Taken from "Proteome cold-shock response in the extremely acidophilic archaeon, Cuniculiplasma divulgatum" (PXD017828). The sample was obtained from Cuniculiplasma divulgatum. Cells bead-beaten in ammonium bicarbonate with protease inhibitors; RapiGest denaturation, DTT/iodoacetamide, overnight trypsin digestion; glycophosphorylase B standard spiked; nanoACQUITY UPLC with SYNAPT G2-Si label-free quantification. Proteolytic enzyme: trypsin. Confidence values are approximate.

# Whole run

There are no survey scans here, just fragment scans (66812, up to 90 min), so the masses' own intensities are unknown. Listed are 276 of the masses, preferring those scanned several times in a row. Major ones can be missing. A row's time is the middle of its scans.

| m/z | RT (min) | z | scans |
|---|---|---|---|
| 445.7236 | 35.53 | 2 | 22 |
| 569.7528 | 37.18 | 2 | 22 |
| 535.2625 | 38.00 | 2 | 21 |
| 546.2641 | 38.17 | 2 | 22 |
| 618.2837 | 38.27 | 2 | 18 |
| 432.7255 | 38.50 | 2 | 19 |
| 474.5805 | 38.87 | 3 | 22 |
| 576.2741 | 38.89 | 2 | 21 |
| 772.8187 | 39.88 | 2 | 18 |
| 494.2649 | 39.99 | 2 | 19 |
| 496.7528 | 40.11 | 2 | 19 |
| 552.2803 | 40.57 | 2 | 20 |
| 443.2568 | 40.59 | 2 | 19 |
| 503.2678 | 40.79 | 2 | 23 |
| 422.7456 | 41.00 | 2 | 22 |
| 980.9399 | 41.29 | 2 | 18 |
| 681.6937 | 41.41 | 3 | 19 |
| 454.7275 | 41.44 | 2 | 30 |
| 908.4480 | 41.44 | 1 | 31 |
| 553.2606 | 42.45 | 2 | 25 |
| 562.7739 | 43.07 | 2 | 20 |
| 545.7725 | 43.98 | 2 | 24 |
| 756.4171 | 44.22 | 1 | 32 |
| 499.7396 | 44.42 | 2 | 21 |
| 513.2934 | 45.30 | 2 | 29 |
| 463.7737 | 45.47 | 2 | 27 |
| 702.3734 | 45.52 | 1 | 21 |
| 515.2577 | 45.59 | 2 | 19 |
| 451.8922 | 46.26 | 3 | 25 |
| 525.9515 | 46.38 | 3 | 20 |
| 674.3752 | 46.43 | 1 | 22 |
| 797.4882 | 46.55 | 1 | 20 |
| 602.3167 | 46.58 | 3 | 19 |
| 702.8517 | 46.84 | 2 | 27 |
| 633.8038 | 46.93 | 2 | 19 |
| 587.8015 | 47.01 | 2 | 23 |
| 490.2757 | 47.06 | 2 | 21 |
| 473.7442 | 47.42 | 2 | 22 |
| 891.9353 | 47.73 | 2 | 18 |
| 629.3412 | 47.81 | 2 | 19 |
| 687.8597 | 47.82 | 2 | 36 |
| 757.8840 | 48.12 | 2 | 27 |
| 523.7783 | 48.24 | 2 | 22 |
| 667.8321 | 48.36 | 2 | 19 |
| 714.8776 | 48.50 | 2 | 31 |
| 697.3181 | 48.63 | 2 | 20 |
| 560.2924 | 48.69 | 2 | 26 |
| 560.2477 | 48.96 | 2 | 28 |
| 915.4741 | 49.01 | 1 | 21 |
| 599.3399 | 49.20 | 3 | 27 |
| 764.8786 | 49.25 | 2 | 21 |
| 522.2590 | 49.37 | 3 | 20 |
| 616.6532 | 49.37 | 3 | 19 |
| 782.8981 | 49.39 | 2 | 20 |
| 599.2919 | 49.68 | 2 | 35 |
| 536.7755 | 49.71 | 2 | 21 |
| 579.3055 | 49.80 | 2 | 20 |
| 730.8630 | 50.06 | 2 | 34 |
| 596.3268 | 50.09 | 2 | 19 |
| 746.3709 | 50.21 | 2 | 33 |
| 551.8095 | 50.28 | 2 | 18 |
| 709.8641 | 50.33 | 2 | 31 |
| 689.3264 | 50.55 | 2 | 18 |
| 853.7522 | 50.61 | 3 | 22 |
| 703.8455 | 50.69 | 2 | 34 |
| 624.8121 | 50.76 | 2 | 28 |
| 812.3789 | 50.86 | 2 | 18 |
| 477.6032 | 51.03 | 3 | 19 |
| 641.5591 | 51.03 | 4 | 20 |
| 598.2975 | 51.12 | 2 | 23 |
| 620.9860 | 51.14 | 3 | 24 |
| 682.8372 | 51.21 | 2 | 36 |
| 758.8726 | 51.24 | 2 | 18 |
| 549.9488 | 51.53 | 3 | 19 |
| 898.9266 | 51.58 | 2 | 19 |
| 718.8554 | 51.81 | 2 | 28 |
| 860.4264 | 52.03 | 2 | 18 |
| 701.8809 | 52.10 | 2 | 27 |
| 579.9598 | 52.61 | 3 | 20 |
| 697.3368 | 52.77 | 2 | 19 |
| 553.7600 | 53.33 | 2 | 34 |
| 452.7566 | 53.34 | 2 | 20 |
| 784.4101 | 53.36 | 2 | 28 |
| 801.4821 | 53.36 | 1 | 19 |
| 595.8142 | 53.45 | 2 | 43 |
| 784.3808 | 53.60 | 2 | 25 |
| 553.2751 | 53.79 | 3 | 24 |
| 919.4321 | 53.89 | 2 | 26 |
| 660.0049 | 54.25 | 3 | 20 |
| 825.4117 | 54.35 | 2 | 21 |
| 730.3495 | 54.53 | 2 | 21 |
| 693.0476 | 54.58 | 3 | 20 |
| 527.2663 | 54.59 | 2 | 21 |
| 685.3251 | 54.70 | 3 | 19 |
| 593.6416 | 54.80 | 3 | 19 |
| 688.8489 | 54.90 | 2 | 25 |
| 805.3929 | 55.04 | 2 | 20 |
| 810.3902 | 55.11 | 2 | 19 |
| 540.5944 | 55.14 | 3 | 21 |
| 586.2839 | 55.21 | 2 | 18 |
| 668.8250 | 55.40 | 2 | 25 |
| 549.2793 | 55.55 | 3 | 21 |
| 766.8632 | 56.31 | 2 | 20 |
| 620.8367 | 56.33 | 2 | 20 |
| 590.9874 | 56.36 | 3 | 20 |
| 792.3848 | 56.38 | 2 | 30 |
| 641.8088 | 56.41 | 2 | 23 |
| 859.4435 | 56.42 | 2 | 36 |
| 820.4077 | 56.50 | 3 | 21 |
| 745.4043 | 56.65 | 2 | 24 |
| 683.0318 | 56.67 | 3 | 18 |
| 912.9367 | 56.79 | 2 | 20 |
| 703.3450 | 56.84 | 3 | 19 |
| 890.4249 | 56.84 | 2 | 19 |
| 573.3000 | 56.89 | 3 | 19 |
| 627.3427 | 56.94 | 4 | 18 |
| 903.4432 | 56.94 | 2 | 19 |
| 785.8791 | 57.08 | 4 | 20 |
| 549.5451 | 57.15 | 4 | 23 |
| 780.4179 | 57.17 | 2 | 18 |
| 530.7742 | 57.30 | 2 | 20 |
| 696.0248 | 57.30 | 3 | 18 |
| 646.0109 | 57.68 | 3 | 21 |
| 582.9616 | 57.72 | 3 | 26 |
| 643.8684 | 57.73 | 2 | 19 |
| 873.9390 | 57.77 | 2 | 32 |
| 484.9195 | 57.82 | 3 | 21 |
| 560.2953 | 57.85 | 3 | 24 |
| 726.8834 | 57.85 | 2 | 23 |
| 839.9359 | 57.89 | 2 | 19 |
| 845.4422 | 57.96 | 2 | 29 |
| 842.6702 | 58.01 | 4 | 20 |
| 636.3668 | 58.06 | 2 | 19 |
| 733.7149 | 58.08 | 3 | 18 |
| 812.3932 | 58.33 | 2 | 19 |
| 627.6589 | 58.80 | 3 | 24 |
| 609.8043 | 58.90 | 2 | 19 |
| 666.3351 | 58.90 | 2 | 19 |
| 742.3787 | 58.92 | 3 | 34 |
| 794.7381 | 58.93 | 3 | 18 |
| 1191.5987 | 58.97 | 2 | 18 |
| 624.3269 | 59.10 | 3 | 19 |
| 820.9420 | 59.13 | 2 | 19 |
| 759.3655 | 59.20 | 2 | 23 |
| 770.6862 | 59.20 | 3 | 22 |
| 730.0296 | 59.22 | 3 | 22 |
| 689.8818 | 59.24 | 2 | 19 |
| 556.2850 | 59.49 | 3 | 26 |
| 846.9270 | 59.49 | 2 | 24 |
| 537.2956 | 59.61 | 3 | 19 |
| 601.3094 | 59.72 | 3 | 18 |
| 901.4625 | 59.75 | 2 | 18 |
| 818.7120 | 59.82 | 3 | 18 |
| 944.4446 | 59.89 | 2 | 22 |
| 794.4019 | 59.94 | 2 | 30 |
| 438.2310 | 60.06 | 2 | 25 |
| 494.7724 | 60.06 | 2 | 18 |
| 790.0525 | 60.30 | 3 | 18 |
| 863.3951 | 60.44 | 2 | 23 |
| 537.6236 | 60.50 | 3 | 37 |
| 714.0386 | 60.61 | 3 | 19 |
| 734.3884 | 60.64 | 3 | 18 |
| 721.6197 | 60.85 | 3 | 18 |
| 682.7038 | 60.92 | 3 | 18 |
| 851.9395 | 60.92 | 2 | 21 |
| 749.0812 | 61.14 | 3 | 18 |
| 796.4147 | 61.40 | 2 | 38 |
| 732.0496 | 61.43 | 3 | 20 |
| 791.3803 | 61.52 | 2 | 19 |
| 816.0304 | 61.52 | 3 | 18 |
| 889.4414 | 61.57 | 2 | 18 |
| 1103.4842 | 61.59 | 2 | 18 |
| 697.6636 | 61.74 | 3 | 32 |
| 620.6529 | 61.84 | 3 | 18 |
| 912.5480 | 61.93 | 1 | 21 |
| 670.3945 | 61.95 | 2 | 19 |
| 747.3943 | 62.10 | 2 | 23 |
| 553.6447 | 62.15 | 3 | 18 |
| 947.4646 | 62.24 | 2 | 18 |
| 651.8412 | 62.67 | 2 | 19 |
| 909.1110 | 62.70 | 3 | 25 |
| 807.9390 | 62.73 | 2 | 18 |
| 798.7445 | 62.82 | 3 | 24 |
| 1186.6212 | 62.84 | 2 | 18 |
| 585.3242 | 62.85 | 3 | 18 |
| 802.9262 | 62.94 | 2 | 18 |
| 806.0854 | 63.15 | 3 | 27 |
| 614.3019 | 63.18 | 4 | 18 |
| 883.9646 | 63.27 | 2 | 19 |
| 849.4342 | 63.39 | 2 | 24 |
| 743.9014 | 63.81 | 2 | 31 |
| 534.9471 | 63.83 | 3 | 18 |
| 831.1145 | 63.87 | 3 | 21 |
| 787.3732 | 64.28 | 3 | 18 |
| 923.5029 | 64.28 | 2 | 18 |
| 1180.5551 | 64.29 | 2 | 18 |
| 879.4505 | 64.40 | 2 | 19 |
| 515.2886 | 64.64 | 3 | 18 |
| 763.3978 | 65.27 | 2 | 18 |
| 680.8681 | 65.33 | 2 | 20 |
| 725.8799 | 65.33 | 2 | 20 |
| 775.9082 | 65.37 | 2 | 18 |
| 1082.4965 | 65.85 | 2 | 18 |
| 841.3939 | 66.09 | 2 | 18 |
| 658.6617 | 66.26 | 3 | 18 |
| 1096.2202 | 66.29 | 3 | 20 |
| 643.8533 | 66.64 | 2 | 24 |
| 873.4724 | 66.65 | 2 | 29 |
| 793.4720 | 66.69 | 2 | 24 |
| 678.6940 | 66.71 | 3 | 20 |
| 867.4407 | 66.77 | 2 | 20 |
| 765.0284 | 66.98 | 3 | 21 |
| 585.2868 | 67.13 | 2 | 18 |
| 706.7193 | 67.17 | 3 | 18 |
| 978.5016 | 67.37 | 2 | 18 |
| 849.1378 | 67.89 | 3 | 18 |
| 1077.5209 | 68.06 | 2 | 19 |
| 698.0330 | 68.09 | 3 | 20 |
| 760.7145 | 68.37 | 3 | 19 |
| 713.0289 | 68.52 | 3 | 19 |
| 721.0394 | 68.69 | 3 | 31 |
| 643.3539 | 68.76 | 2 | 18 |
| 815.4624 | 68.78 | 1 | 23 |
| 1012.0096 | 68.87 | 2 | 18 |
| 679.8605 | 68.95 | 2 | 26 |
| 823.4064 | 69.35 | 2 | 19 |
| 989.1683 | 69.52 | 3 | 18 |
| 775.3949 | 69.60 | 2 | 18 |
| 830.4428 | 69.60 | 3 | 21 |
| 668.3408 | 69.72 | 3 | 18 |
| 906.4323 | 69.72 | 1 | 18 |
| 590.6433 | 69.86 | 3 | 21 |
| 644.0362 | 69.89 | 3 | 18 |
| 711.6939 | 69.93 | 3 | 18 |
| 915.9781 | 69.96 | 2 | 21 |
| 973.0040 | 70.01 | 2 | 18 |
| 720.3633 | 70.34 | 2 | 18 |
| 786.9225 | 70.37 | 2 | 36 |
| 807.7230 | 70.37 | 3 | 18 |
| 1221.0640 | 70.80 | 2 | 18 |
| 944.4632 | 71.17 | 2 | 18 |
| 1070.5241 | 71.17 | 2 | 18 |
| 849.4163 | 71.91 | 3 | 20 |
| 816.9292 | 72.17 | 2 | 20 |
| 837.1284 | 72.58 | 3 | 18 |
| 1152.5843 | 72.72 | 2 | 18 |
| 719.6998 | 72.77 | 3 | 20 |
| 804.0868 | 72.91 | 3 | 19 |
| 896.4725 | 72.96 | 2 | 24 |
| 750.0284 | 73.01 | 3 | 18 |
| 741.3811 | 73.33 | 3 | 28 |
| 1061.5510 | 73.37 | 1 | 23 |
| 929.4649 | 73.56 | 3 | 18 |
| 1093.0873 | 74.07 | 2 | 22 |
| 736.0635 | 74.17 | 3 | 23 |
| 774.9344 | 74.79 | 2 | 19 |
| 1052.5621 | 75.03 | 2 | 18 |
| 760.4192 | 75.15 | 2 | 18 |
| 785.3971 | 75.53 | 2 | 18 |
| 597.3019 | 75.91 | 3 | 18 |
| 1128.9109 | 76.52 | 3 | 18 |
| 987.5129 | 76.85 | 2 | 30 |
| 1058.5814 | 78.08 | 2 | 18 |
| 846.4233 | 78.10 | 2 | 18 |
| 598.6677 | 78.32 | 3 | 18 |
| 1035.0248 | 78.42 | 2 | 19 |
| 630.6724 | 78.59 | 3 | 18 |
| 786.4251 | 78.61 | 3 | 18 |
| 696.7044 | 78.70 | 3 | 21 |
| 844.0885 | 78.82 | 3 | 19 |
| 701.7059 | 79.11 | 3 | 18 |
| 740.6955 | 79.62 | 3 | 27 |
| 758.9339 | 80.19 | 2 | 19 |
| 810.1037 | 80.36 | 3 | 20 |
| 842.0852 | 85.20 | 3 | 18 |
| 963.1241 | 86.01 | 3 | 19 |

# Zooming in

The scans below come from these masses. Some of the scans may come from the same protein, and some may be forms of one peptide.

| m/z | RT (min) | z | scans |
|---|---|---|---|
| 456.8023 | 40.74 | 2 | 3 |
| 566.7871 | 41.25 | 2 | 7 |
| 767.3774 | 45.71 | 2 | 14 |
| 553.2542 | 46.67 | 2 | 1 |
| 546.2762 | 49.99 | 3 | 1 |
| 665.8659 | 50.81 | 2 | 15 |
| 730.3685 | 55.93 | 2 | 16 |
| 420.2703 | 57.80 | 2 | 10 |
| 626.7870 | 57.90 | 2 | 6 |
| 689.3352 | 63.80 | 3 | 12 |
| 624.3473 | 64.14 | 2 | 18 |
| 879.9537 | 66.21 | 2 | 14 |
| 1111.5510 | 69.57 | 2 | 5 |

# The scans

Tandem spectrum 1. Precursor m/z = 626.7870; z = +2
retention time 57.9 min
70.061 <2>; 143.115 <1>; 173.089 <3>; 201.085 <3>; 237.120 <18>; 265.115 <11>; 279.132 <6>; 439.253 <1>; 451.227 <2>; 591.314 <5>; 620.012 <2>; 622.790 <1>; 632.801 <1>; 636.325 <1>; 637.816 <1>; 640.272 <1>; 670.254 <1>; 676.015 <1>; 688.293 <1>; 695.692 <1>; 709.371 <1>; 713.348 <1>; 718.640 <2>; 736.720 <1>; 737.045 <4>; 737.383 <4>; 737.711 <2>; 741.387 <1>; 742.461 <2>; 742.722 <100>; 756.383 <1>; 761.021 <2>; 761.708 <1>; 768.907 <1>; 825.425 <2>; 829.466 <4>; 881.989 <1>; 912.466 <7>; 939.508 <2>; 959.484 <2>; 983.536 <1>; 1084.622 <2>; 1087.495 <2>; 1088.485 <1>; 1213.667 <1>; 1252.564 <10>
Fragment ions: y4 at 451.23 | b2 +AE at 201.09 | b10 at 1087.50 | a2 at 173.09 | precursor at 1252.56
ID: AEMIGHYVGEF, 40%
Source protein: Small ribosomal subunit protein uS19 (rps19p, A0A1N5W169), if the peptide is right

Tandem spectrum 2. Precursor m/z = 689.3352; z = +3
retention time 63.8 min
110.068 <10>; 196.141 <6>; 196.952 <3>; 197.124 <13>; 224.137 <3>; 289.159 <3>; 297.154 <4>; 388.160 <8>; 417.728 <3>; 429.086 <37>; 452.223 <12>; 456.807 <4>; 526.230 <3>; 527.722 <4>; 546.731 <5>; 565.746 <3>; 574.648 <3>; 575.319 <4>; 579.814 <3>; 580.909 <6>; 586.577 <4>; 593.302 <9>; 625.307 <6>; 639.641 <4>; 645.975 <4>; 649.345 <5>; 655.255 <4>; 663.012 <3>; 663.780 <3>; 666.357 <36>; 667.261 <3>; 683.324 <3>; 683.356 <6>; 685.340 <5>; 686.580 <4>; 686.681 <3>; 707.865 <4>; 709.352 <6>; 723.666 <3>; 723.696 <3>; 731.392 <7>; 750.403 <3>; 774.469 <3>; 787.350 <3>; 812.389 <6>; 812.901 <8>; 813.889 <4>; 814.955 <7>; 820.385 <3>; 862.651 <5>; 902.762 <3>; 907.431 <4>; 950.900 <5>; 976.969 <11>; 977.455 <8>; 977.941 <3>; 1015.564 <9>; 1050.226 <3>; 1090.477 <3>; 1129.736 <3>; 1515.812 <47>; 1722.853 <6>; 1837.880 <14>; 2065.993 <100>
Fragment ions: y4^2 at 289.16 | y6 +PG at 731.39 | y13^2 at 812.39 | y14 +V at 1722.85 | y15 +D at 1837.88 | y16^2 +D at 976.97 | precursor-18^3 at 683.32 | precursor at 2065.99
ID: LDDVSEDRELYPGWMIK, 90%
Source protein: Aldo/keto reductase family oxidoreductase (CPM_1122, A0A1N5UW25)

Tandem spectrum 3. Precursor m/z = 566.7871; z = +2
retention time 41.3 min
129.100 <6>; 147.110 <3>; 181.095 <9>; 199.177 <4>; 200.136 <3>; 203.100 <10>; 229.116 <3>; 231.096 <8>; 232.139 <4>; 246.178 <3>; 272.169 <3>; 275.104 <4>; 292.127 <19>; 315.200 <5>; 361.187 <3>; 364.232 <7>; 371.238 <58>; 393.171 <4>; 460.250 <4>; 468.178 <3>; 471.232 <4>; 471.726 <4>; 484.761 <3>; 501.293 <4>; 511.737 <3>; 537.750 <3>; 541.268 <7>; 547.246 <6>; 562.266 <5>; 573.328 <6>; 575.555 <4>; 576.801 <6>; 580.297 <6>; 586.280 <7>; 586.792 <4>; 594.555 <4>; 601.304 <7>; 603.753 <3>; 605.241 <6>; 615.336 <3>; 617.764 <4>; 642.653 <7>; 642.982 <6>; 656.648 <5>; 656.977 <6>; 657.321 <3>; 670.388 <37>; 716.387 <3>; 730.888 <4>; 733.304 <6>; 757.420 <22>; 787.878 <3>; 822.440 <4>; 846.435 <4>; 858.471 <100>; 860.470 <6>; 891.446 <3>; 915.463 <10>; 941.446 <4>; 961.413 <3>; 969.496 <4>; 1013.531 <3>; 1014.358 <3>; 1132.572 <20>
Fragment ions: y6-17 at 670.39
ID: NSDELLNTAR, 60%
Source protein: Xaa-Pro dipeptidyl-peptidase (CPM_1643, A0A1R4A8Z5), if the peptide is right

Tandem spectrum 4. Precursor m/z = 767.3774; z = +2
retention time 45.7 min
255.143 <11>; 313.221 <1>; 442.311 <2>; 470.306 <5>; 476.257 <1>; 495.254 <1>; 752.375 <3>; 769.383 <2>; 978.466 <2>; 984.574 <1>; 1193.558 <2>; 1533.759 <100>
Fragment ions: y8 at 978.47 | y10 +SQ at 1193.56 | precursor at 1533.76
ID: LGGLSQEQTNEMVK, 60%
Source protein: Aldo/keto reductase family oxidoreductase (CPM_1122, A0A1N5UW25), if the peptide is right

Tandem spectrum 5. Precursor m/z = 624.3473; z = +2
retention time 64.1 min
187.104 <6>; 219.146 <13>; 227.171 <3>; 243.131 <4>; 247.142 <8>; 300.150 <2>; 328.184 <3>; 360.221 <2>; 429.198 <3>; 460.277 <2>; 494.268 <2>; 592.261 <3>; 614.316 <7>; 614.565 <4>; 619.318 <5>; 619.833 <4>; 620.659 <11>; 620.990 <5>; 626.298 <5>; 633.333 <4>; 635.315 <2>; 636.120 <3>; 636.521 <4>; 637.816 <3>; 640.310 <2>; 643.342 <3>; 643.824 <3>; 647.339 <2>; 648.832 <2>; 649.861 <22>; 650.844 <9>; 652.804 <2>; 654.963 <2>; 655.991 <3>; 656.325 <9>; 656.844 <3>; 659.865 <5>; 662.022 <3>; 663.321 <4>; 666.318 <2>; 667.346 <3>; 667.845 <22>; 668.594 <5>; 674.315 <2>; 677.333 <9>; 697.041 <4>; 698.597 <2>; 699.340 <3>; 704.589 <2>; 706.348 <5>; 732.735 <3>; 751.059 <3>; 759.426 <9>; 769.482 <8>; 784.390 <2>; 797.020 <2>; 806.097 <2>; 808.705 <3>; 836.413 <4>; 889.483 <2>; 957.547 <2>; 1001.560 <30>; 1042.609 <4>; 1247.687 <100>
Fragment ions: y4 at 460.28 | y7 +VAE at 759.43 | y9 +LE at 1001.56 | b2 +FV at 247.14 | b3 +L at 360.22 | y6-17 at 643.34 | a2 at 219.15 | precursor at 1247.69
ID: FVLEVAEEIAK, 90%
Source protein: Aldo/keto reductase family oxidoreductase (CPM_1122, A0A1N5UW25)

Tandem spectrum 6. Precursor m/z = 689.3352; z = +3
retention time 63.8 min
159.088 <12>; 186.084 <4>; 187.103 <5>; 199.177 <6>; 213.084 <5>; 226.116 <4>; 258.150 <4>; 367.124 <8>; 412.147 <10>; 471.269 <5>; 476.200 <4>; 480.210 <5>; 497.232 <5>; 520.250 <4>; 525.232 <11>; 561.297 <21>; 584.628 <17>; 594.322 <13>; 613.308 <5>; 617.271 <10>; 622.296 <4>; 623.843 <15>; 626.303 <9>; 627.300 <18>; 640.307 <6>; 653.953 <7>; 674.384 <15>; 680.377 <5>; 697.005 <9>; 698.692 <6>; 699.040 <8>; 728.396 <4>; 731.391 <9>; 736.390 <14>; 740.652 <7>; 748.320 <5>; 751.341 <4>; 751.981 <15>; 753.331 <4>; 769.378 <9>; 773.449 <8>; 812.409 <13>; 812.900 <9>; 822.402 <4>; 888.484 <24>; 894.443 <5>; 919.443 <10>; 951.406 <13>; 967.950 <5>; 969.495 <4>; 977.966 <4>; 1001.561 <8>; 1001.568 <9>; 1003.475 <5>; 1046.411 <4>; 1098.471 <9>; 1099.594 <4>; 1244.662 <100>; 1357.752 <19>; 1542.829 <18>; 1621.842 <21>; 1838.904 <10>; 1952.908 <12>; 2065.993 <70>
Fragment ions: y6 at 731.39 | y15^2 at 919.44 | y16 +D at 1952.91 | y16-18^2 at 967.95 | precursor at 2065.99
ID: LDDVSEDRELYPGWMIK, 90%
Source protein: Aldo/keto reductase family oxidoreductase (CPM_1122, A0A1N5UW25)

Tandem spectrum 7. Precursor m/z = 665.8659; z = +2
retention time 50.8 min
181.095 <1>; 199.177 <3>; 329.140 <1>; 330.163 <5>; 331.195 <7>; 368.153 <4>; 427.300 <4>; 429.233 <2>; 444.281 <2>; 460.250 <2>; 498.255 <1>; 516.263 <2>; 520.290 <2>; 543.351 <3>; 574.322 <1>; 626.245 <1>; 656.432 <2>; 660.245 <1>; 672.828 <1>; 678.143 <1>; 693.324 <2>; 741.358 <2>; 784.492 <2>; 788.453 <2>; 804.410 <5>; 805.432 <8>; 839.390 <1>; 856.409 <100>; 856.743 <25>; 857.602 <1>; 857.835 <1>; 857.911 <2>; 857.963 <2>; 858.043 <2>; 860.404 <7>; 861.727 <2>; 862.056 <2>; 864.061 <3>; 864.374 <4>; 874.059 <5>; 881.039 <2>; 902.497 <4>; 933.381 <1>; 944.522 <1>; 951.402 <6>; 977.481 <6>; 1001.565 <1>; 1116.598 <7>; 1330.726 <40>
Fragment ions: y5 at 574.32 | y7 +LT at 788.45 | y8 +N at 902.50 | y9 +V at 1001.57 | y10 +D at 1116.60 | b3 +TLD at 330.16 | b4 +V at 429.23 | precursor at 1330.73
ID: TLDVNLTAEQVK, 90%
Source protein: Aldo/keto reductase family oxidoreductase (CPM_1122, A0A1N5UW25)

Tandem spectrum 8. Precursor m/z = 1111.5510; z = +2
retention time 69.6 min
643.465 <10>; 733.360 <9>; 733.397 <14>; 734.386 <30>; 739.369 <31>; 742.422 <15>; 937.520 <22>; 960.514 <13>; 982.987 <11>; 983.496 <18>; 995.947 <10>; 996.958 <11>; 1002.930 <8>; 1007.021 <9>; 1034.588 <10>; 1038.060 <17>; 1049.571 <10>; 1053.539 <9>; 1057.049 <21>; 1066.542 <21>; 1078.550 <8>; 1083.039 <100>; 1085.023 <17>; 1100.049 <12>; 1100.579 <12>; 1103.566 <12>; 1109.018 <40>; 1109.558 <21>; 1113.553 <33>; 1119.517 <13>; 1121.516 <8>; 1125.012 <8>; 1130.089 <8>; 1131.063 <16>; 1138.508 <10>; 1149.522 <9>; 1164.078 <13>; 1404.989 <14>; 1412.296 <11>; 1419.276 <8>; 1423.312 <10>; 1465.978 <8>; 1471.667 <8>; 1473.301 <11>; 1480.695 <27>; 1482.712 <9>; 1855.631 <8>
Fragment ions: y9 at 1053.54 | y14 at 1480.70 | b6 at 742.42
ID: IISELWPSGEGIYIDDASTR, 50%
Source protein: Uncharacterized protein (CSP5_0225, A0A1N5SH61), if the peptide is right

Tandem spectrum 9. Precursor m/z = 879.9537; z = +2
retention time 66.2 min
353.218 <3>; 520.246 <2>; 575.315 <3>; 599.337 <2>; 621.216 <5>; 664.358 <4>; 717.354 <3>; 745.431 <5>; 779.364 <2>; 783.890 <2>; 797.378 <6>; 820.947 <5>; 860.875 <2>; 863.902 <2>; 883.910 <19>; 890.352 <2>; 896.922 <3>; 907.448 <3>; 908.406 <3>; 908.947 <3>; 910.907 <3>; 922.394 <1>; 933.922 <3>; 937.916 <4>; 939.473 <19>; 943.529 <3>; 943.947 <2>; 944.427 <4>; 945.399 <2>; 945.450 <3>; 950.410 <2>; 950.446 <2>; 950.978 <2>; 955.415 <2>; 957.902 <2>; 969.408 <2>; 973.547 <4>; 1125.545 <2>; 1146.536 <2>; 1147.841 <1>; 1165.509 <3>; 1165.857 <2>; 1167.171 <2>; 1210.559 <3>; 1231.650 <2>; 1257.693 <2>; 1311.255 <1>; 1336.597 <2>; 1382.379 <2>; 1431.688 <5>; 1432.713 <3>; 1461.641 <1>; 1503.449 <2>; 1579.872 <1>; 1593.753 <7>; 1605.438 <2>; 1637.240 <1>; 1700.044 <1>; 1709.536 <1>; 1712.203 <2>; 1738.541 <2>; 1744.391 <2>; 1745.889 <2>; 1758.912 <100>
Fragment ions: y6 at 717.35 | y8 +LL at 943.53 | y11 +TNV at 1257.69 | precursor at 1758.91
ID: EGPAFTNVLLADEINR, 60%
Source protein: MoxR-like ATPase (CPM_0747, A0A1N5TZP0), if the peptide is right

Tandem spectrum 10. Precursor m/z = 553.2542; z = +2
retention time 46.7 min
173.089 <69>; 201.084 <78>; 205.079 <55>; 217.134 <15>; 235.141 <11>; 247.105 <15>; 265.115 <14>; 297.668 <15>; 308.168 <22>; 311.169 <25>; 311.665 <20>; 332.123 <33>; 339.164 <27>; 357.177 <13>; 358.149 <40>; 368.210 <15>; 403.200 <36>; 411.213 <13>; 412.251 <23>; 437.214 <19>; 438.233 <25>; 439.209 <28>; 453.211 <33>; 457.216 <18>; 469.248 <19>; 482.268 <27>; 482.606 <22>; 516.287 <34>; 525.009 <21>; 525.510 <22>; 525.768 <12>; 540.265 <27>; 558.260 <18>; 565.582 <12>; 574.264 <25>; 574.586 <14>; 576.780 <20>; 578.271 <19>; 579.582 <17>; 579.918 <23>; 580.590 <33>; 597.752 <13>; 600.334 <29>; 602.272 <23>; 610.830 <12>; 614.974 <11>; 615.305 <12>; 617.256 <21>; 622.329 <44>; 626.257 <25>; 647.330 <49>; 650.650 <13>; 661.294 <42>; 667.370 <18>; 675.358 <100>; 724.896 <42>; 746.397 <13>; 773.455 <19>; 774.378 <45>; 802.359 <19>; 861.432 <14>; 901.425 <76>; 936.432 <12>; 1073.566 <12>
Fragment ions: y2 +GE at 205.08 | y6 at 661.29 | y7 +I at 774.38 | y8^2 +M at 453.21 | b2 +AE at 201.08 | b3 +M at 332.12 | b7 at 802.36 | b8 +V at 901.43 | int(GHY) at 358.15 | int(MIGH) at 439.21 | int(GHYV) at 457.22
ID: AEMIGHYVGE, 98%
Source protein: Small ribosomal subunit protein uS19 (rps19p, A0A1N5W169)

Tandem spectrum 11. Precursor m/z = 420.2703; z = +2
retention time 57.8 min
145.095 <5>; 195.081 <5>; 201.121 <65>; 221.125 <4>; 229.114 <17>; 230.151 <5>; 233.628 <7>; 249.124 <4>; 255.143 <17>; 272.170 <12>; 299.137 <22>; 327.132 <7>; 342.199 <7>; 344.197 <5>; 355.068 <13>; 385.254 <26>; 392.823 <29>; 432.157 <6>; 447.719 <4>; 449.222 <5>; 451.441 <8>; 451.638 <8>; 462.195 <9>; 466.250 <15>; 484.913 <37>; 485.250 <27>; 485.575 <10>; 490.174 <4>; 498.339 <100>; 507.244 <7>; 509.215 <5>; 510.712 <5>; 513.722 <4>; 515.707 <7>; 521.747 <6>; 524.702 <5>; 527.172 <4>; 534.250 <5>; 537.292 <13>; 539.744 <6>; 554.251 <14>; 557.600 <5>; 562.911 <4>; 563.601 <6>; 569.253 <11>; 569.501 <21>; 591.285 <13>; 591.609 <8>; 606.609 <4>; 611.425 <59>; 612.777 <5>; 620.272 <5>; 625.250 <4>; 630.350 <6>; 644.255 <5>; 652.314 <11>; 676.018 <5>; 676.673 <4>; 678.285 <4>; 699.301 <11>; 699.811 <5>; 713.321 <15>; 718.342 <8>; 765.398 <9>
Fragment ions: y2 +PR at 272.17 | y3 +L at 385.25 | y4 +I at 498.34 | y5 +I at 611.43 | b2 +DL at 229.11 | b3 +I at 342.20 | y2-17 at 255.14 | a2 at 201.12
ID: DLIILPR, 50%; alternatively DLIIIPR, 50%
Source protein: Small ribosomal subunit protein uS19 (rps19p, A0A1N5W169)

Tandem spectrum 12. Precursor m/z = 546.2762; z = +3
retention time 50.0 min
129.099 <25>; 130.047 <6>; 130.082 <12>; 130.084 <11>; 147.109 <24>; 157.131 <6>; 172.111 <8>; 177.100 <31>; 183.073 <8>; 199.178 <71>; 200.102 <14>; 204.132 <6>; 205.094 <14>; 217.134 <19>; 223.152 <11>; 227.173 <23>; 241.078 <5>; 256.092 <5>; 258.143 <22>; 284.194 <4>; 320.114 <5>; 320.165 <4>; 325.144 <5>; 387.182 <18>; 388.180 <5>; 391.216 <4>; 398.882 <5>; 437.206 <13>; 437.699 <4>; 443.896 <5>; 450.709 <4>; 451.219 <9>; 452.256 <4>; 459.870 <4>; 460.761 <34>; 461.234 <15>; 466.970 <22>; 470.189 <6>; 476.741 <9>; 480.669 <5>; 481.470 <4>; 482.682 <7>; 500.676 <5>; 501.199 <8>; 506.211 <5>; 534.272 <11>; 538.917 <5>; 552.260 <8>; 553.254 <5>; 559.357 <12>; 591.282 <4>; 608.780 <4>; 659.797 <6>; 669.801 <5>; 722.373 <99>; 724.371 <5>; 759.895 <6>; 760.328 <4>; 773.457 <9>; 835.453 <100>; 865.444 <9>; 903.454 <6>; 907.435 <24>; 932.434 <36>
Fragment ions: -
ID: unidentified

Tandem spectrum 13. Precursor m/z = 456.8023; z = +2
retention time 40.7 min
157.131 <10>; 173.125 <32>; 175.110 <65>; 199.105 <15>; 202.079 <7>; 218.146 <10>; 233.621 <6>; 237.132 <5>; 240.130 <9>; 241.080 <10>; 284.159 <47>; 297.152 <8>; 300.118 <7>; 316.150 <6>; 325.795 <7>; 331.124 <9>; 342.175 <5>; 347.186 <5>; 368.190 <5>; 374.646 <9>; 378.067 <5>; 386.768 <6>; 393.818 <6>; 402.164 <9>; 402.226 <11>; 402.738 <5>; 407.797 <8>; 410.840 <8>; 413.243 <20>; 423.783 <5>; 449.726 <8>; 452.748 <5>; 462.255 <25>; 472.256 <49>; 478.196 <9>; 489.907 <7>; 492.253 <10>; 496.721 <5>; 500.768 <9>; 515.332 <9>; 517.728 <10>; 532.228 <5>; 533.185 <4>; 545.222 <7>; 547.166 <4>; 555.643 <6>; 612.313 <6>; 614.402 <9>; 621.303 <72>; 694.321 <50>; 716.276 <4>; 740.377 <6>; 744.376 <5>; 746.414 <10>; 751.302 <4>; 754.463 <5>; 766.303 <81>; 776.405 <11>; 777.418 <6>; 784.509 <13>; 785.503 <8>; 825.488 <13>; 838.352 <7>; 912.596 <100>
Fragment ions: y5 at 515.33 | y6 +V at 614.40 | y8 +GI at 784.51 | precursor at 912.60
ID: KGIVLVGAR, 90%
Source protein: Aldo/keto reductase family oxidoreductase (CPM_1122, A0A1N5UW25)

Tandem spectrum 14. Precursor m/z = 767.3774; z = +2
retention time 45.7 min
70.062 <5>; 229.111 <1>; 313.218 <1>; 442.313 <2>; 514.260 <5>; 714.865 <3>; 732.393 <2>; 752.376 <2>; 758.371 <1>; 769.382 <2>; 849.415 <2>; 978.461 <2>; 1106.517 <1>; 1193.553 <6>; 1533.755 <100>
Fragment ions: y7 at 849.42 | y8 +E at 978.46 | y9 +Q at 1106.52 | y10 +S at 1193.55 | precursor-18^2 at 758.37 | precursor at 1533.76
ID: LGGLSQEQTNEMVK, 90%
Source protein: Aldo/keto reductase family oxidoreductase (CPM_1122, A0A1N5UW25)

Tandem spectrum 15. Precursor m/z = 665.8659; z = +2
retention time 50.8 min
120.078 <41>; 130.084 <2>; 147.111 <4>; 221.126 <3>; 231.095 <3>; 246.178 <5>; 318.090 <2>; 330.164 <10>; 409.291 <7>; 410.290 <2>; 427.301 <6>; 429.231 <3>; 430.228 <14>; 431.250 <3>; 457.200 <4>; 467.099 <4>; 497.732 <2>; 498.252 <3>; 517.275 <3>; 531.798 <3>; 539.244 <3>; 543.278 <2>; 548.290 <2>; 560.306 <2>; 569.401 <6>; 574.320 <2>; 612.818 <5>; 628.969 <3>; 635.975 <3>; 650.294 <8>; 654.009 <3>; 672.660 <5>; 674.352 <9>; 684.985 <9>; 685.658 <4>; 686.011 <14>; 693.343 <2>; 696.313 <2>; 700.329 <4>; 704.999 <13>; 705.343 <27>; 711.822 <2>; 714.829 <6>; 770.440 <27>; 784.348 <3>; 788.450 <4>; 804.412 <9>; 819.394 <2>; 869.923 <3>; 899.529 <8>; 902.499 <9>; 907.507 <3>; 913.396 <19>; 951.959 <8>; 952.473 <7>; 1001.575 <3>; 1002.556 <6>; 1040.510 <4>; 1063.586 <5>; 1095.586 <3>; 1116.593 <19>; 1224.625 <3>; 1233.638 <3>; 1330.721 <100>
The same precursor as scan 7 and at about the same time. Shared peaks include that scan's b3, b4, y5, y7, y8, y9 and y10.
Fragment ions: y1 +K at 147.11 | y2 +V at 246.18 | y5 +AEQ at 574.32 | y7 +LT at 788.45 | y8 +N at 902.50 | y9 +V at 1001.58 | y10 +D at 1116.59 | b3 +TLD at 330.16 | b4 +V at 429.23 | b5 +N at 543.28 | y1-17 at 130.08 | y7-18 at 770.44 | precursor at 1330.72
ID: TLDVNLTAEQVK, 99%
Source protein: Aldo/keto reductase family oxidoreductase (CPM_1122, A0A1N5UW25)

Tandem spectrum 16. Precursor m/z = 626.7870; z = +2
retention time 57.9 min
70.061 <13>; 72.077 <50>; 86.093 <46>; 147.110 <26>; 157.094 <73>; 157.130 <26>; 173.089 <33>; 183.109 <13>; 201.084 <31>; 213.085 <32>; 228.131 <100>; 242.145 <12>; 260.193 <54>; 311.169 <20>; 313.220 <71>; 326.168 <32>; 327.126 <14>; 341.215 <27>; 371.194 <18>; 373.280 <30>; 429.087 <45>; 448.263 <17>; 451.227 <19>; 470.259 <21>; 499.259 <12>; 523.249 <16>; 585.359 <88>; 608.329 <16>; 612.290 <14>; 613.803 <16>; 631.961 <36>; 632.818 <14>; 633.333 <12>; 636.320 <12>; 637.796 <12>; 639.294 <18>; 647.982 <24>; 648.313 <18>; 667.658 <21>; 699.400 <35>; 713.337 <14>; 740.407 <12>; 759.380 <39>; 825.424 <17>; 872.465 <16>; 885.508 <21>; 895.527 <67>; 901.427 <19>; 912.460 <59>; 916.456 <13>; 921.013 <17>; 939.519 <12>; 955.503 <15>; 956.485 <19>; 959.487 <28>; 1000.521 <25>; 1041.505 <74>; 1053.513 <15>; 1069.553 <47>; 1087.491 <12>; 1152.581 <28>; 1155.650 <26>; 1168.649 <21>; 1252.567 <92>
Fragment ions: b6 at 639.29 | b8 +YV at 901.43 | b10 +GE at 1087.49 | precursor at 1252.57
ID: AEMIGHYVGEF, 80%
Source protein: Small ribosomal subunit protein uS19 (rps19p, A0A1N5W169), if the peptide is right

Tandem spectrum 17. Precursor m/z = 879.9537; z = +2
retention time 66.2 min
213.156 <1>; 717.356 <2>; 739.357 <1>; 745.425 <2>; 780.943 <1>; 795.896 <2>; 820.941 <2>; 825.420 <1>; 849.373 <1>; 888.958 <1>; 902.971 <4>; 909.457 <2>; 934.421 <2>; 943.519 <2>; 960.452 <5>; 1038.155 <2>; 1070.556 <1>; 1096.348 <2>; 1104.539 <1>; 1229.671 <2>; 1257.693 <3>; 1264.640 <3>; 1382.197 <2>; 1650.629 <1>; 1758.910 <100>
Fragment ions: y6 at 717.36 | y8 +LL at 943.52 | y11 +TNV at 1257.69 | precursor at 1758.91
ID: EGPAFTNVLLADEINR, 60%
Source protein: MoxR-like ATPase (CPM_0747, A0A1N5TZP0), if the peptide is right

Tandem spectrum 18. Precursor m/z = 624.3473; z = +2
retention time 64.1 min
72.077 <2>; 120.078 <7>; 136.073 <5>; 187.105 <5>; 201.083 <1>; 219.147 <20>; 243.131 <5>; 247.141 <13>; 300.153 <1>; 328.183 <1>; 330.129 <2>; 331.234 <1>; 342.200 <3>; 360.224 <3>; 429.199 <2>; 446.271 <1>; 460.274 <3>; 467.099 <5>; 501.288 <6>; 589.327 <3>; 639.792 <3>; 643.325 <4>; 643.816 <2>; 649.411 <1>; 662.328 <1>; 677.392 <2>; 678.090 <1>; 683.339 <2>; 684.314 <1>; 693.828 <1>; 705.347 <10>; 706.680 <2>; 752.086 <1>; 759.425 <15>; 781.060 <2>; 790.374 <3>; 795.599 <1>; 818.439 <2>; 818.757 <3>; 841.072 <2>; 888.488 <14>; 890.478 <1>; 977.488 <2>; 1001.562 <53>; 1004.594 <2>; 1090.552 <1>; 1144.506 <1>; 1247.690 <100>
Same precursor as scan 5 and at about the same time. Shared peaks include scan 5's b2, b3, y4, y7 and y9.
Fragment ions: y3 +IAK at 331.23 | y4 +E at 460.27 | y5 +E at 589.33 | y7 +VA at 759.43 | y9 +LE at 1001.56 | y9^2 at 501.29 | b2 +FV at 247.14 | b3 +L at 360.22 | y6-17 at 643.33 | a2 at 219.15 | precursor at 1247.69 | int(EVA) at 300.15 | int(AEE) at 330.13 | int(VLE) at 342.20 | int(EVAE) at 429.20 | imm F at 120.08
ID: FVLEVAEEIAK, 99%
Source protein: Aldo/keto reductase family oxidoreductase (CPM_1122, A0A1N5UW25)

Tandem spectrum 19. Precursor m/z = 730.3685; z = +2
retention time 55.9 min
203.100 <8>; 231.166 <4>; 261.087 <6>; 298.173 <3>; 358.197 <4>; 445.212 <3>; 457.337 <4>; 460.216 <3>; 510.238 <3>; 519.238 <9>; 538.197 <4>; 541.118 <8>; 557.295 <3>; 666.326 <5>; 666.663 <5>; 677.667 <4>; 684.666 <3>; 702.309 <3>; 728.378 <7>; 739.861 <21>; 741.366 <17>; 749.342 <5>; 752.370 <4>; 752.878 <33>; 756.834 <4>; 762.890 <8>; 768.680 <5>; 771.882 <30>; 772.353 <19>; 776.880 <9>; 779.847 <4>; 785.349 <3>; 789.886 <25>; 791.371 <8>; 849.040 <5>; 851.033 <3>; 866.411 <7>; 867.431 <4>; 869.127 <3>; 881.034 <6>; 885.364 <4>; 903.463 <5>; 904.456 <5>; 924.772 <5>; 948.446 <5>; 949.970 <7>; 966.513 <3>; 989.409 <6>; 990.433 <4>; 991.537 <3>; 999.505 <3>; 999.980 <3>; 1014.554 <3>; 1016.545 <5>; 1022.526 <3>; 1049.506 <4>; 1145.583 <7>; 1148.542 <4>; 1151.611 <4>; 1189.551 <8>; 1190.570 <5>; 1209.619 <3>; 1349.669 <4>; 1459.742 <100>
Fragment ions: y8 at 903.46 | y9 +L at 1016.55 | y10 +E at 1145.58 | b5 at 557.30 | y7-18 at 772.35 | y9-17 at 999.51 | precursor at 1459.74
ID: NSIELIGNEIDSR, 90%
Source protein: MoxR-like ATPase (CPM_0747, A0A1N5TZP0)

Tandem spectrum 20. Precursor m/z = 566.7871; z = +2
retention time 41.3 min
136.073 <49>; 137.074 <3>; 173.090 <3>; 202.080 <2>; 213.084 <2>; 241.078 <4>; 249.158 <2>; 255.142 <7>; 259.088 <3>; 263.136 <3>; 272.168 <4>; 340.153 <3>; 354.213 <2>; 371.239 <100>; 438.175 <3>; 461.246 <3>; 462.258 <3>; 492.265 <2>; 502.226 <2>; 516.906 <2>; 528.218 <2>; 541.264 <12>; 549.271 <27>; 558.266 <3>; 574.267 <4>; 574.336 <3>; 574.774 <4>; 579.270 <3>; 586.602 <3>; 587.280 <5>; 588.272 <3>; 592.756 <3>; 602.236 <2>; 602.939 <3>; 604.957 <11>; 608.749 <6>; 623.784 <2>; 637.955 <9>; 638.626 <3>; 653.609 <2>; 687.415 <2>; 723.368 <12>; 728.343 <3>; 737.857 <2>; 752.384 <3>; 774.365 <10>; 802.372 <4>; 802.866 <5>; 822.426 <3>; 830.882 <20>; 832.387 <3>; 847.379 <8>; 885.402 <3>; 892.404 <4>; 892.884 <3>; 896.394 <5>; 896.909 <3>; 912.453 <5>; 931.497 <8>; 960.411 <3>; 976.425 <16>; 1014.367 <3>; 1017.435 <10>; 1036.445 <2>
Fragment ions: y4 at 461.25 | y5 +L at 574.34 | y6 +L at 687.42 | y8 +DE at 931.50 | b2 +NS at 202.08 | precursor-17^2 at 558.27
ID: NSDELLNTAR, 90%
Source protein: Xaa-Pro dipeptidyl-peptidase (CPM_1643, A0A1R4A8Z5)

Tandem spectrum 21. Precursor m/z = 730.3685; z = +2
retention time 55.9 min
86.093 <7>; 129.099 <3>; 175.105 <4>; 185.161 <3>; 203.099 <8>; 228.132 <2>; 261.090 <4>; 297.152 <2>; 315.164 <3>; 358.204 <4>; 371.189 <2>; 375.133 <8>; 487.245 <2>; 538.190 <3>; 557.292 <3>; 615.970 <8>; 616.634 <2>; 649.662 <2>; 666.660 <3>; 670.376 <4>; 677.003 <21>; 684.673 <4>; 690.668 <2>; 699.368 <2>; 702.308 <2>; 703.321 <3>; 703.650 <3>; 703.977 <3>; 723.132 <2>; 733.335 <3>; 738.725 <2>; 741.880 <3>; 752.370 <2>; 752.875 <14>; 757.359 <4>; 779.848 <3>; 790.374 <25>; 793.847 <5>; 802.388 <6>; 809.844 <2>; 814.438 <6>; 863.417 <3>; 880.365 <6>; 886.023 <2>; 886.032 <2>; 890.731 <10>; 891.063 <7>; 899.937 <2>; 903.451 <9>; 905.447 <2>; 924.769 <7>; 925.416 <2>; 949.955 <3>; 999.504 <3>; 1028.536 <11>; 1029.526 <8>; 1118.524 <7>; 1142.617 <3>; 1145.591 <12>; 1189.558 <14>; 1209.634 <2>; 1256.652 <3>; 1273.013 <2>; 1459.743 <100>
The same precursor as scan 19 and at about the same time. Recurring here: scan 19's b5, y8 and y10.
Fragment ions: y6 at 733.34 | y7 +G at 790.37 | y8 +I at 903.45 | y10 +EL at 1145.59 | b3 +NSI at 315.16 | b5 +EL at 557.29 | b6 +I at 670.38 | y9-17 at 999.50 | b3-18 at 297.15 | precursor at 1459.74
ID: NSIELIGNEIDSR, 90%
Source protein: MoxR-like ATPase (CPM_0747, A0A1N5TZP0)

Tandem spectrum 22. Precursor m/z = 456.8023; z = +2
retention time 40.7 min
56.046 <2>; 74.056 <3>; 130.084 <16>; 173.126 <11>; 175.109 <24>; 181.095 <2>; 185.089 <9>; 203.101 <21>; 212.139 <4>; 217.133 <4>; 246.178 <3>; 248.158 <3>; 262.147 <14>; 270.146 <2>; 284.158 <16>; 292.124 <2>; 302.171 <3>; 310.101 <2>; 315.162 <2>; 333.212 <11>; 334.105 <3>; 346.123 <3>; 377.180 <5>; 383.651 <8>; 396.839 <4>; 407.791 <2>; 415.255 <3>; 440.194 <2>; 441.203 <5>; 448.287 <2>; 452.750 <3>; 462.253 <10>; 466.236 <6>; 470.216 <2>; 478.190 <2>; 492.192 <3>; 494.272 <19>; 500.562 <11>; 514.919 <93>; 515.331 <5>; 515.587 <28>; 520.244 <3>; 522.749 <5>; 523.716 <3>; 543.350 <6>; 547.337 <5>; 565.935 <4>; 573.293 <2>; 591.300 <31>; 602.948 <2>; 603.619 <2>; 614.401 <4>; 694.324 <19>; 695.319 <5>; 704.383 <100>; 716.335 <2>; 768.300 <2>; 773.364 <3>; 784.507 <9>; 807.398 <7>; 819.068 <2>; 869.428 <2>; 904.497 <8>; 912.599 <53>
Same precursor as scan 13 and at about the same time. Shared peaks include scan 13's y5, y6 and y8.
Fragment ions: y5 at 515.33 | y6 +V at 614.40 | y8 +GI at 784.51 | precursor-17^2 at 448.29 | precursor at 912.60
ID: KGIVLVGAR, 90%
Source protein: Aldo/keto reductase family oxidoreductase (CPM_1122, A0A1N5UW25)

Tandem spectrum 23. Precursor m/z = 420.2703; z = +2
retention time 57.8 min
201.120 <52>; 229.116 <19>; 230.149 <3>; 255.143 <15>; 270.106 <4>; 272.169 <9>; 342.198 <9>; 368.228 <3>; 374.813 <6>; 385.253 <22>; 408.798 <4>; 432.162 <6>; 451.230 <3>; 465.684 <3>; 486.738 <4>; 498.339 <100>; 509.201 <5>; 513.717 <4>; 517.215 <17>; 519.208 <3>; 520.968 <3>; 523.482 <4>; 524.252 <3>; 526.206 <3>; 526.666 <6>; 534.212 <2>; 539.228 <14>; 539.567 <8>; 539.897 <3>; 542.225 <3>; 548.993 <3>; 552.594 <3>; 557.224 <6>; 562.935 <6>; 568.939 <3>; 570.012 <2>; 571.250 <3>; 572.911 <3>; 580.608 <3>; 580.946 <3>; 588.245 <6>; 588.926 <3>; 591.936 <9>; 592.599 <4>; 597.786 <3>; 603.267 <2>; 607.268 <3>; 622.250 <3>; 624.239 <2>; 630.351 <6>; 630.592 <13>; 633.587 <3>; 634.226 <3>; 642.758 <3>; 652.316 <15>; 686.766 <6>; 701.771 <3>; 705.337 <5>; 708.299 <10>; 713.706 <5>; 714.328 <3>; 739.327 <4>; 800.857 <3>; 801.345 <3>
Fragment ions: y2 +PR at 272.17 | y3 +L at 385.25 | y4 +I at 498.34 | b2 +DL at 229.12 | b3 +I at 342.20 | y2-17 at 255.14 | y3-17 at 368.23 | a2 at 201.12
ID: DLIILPR, 50%; alternatively DLIIIPR, 50%
Source protein: Small ribosomal subunit protein uS19 (rps19p, A0A1N5W169)

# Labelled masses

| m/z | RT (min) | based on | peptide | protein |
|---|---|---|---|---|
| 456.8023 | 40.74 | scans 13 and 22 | KGIVLVGAR | Aldo/keto reductase family oxidoreductase (A0A1N5UW25) |
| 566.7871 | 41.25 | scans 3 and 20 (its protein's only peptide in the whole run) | NSDELLNTAR | Xaa-Pro dipeptidyl-peptidase (A0A1R4A8Z5) (rests on one peptide) |
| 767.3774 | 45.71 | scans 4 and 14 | LGGLSQEQTNEMVK | Aldo/keto reductase family oxidoreductase (A0A1N5UW25) |
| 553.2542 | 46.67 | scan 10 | AEMIGHYVGE | rps19p |
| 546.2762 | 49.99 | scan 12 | unassigned | - |
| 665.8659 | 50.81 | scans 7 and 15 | TLDVNLTAEQVK | Aldo/keto reductase family oxidoreductase (A0A1N5UW25) |
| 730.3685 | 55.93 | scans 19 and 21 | NSIELIGNEIDSR | MoxR-like ATPase (A0A1N5TZP0) |
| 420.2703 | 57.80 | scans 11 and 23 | DLIILPR (I or L uncertain) | rps19p |
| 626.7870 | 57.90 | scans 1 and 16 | AEMIGHYVGEF (uncertain) | rps19p, if the peptide is right |
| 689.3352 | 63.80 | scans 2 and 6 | LDDVSEDRELYPGWMIK | Aldo/keto reductase family oxidoreductase (A0A1N5UW25) |
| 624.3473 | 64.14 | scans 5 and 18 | FVLEVAEEIAK | Aldo/keto reductase family oxidoreductase (A0A1N5UW25) |
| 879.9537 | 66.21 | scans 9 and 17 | EGPAFTNVLLADEINR (uncertain) | MoxR-like ATPase (A0A1N5TZP0), if the peptide is right |
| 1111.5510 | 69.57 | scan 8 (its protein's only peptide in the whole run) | IISELWPSGEGIYIDDASTR (uncertain) | Uncharacterized protein (A0A1N5SH61), if the peptide is right (rests on one peptide) |

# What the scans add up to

- Scans 2, 5, 6, 7, 13, 14, 15, 18 and 22: 5 peptides of Aldo/keto reductase family oxidoreductase (CPM_1122, A0A1N5UW25). These scans cover residues 31-44, 250-260, 278-286, 297-308 and 310-326 of its 337 residues. Scan 4 may belong here too.
- Scans 10, 11 and 23: 2 peptides of Small ribosomal subunit protein uS19 (rps19p, A0A1N5W169). These scans cover residues 88-94 and 115-124 of its 151 residues. Scans 1 and 16 may belong here too.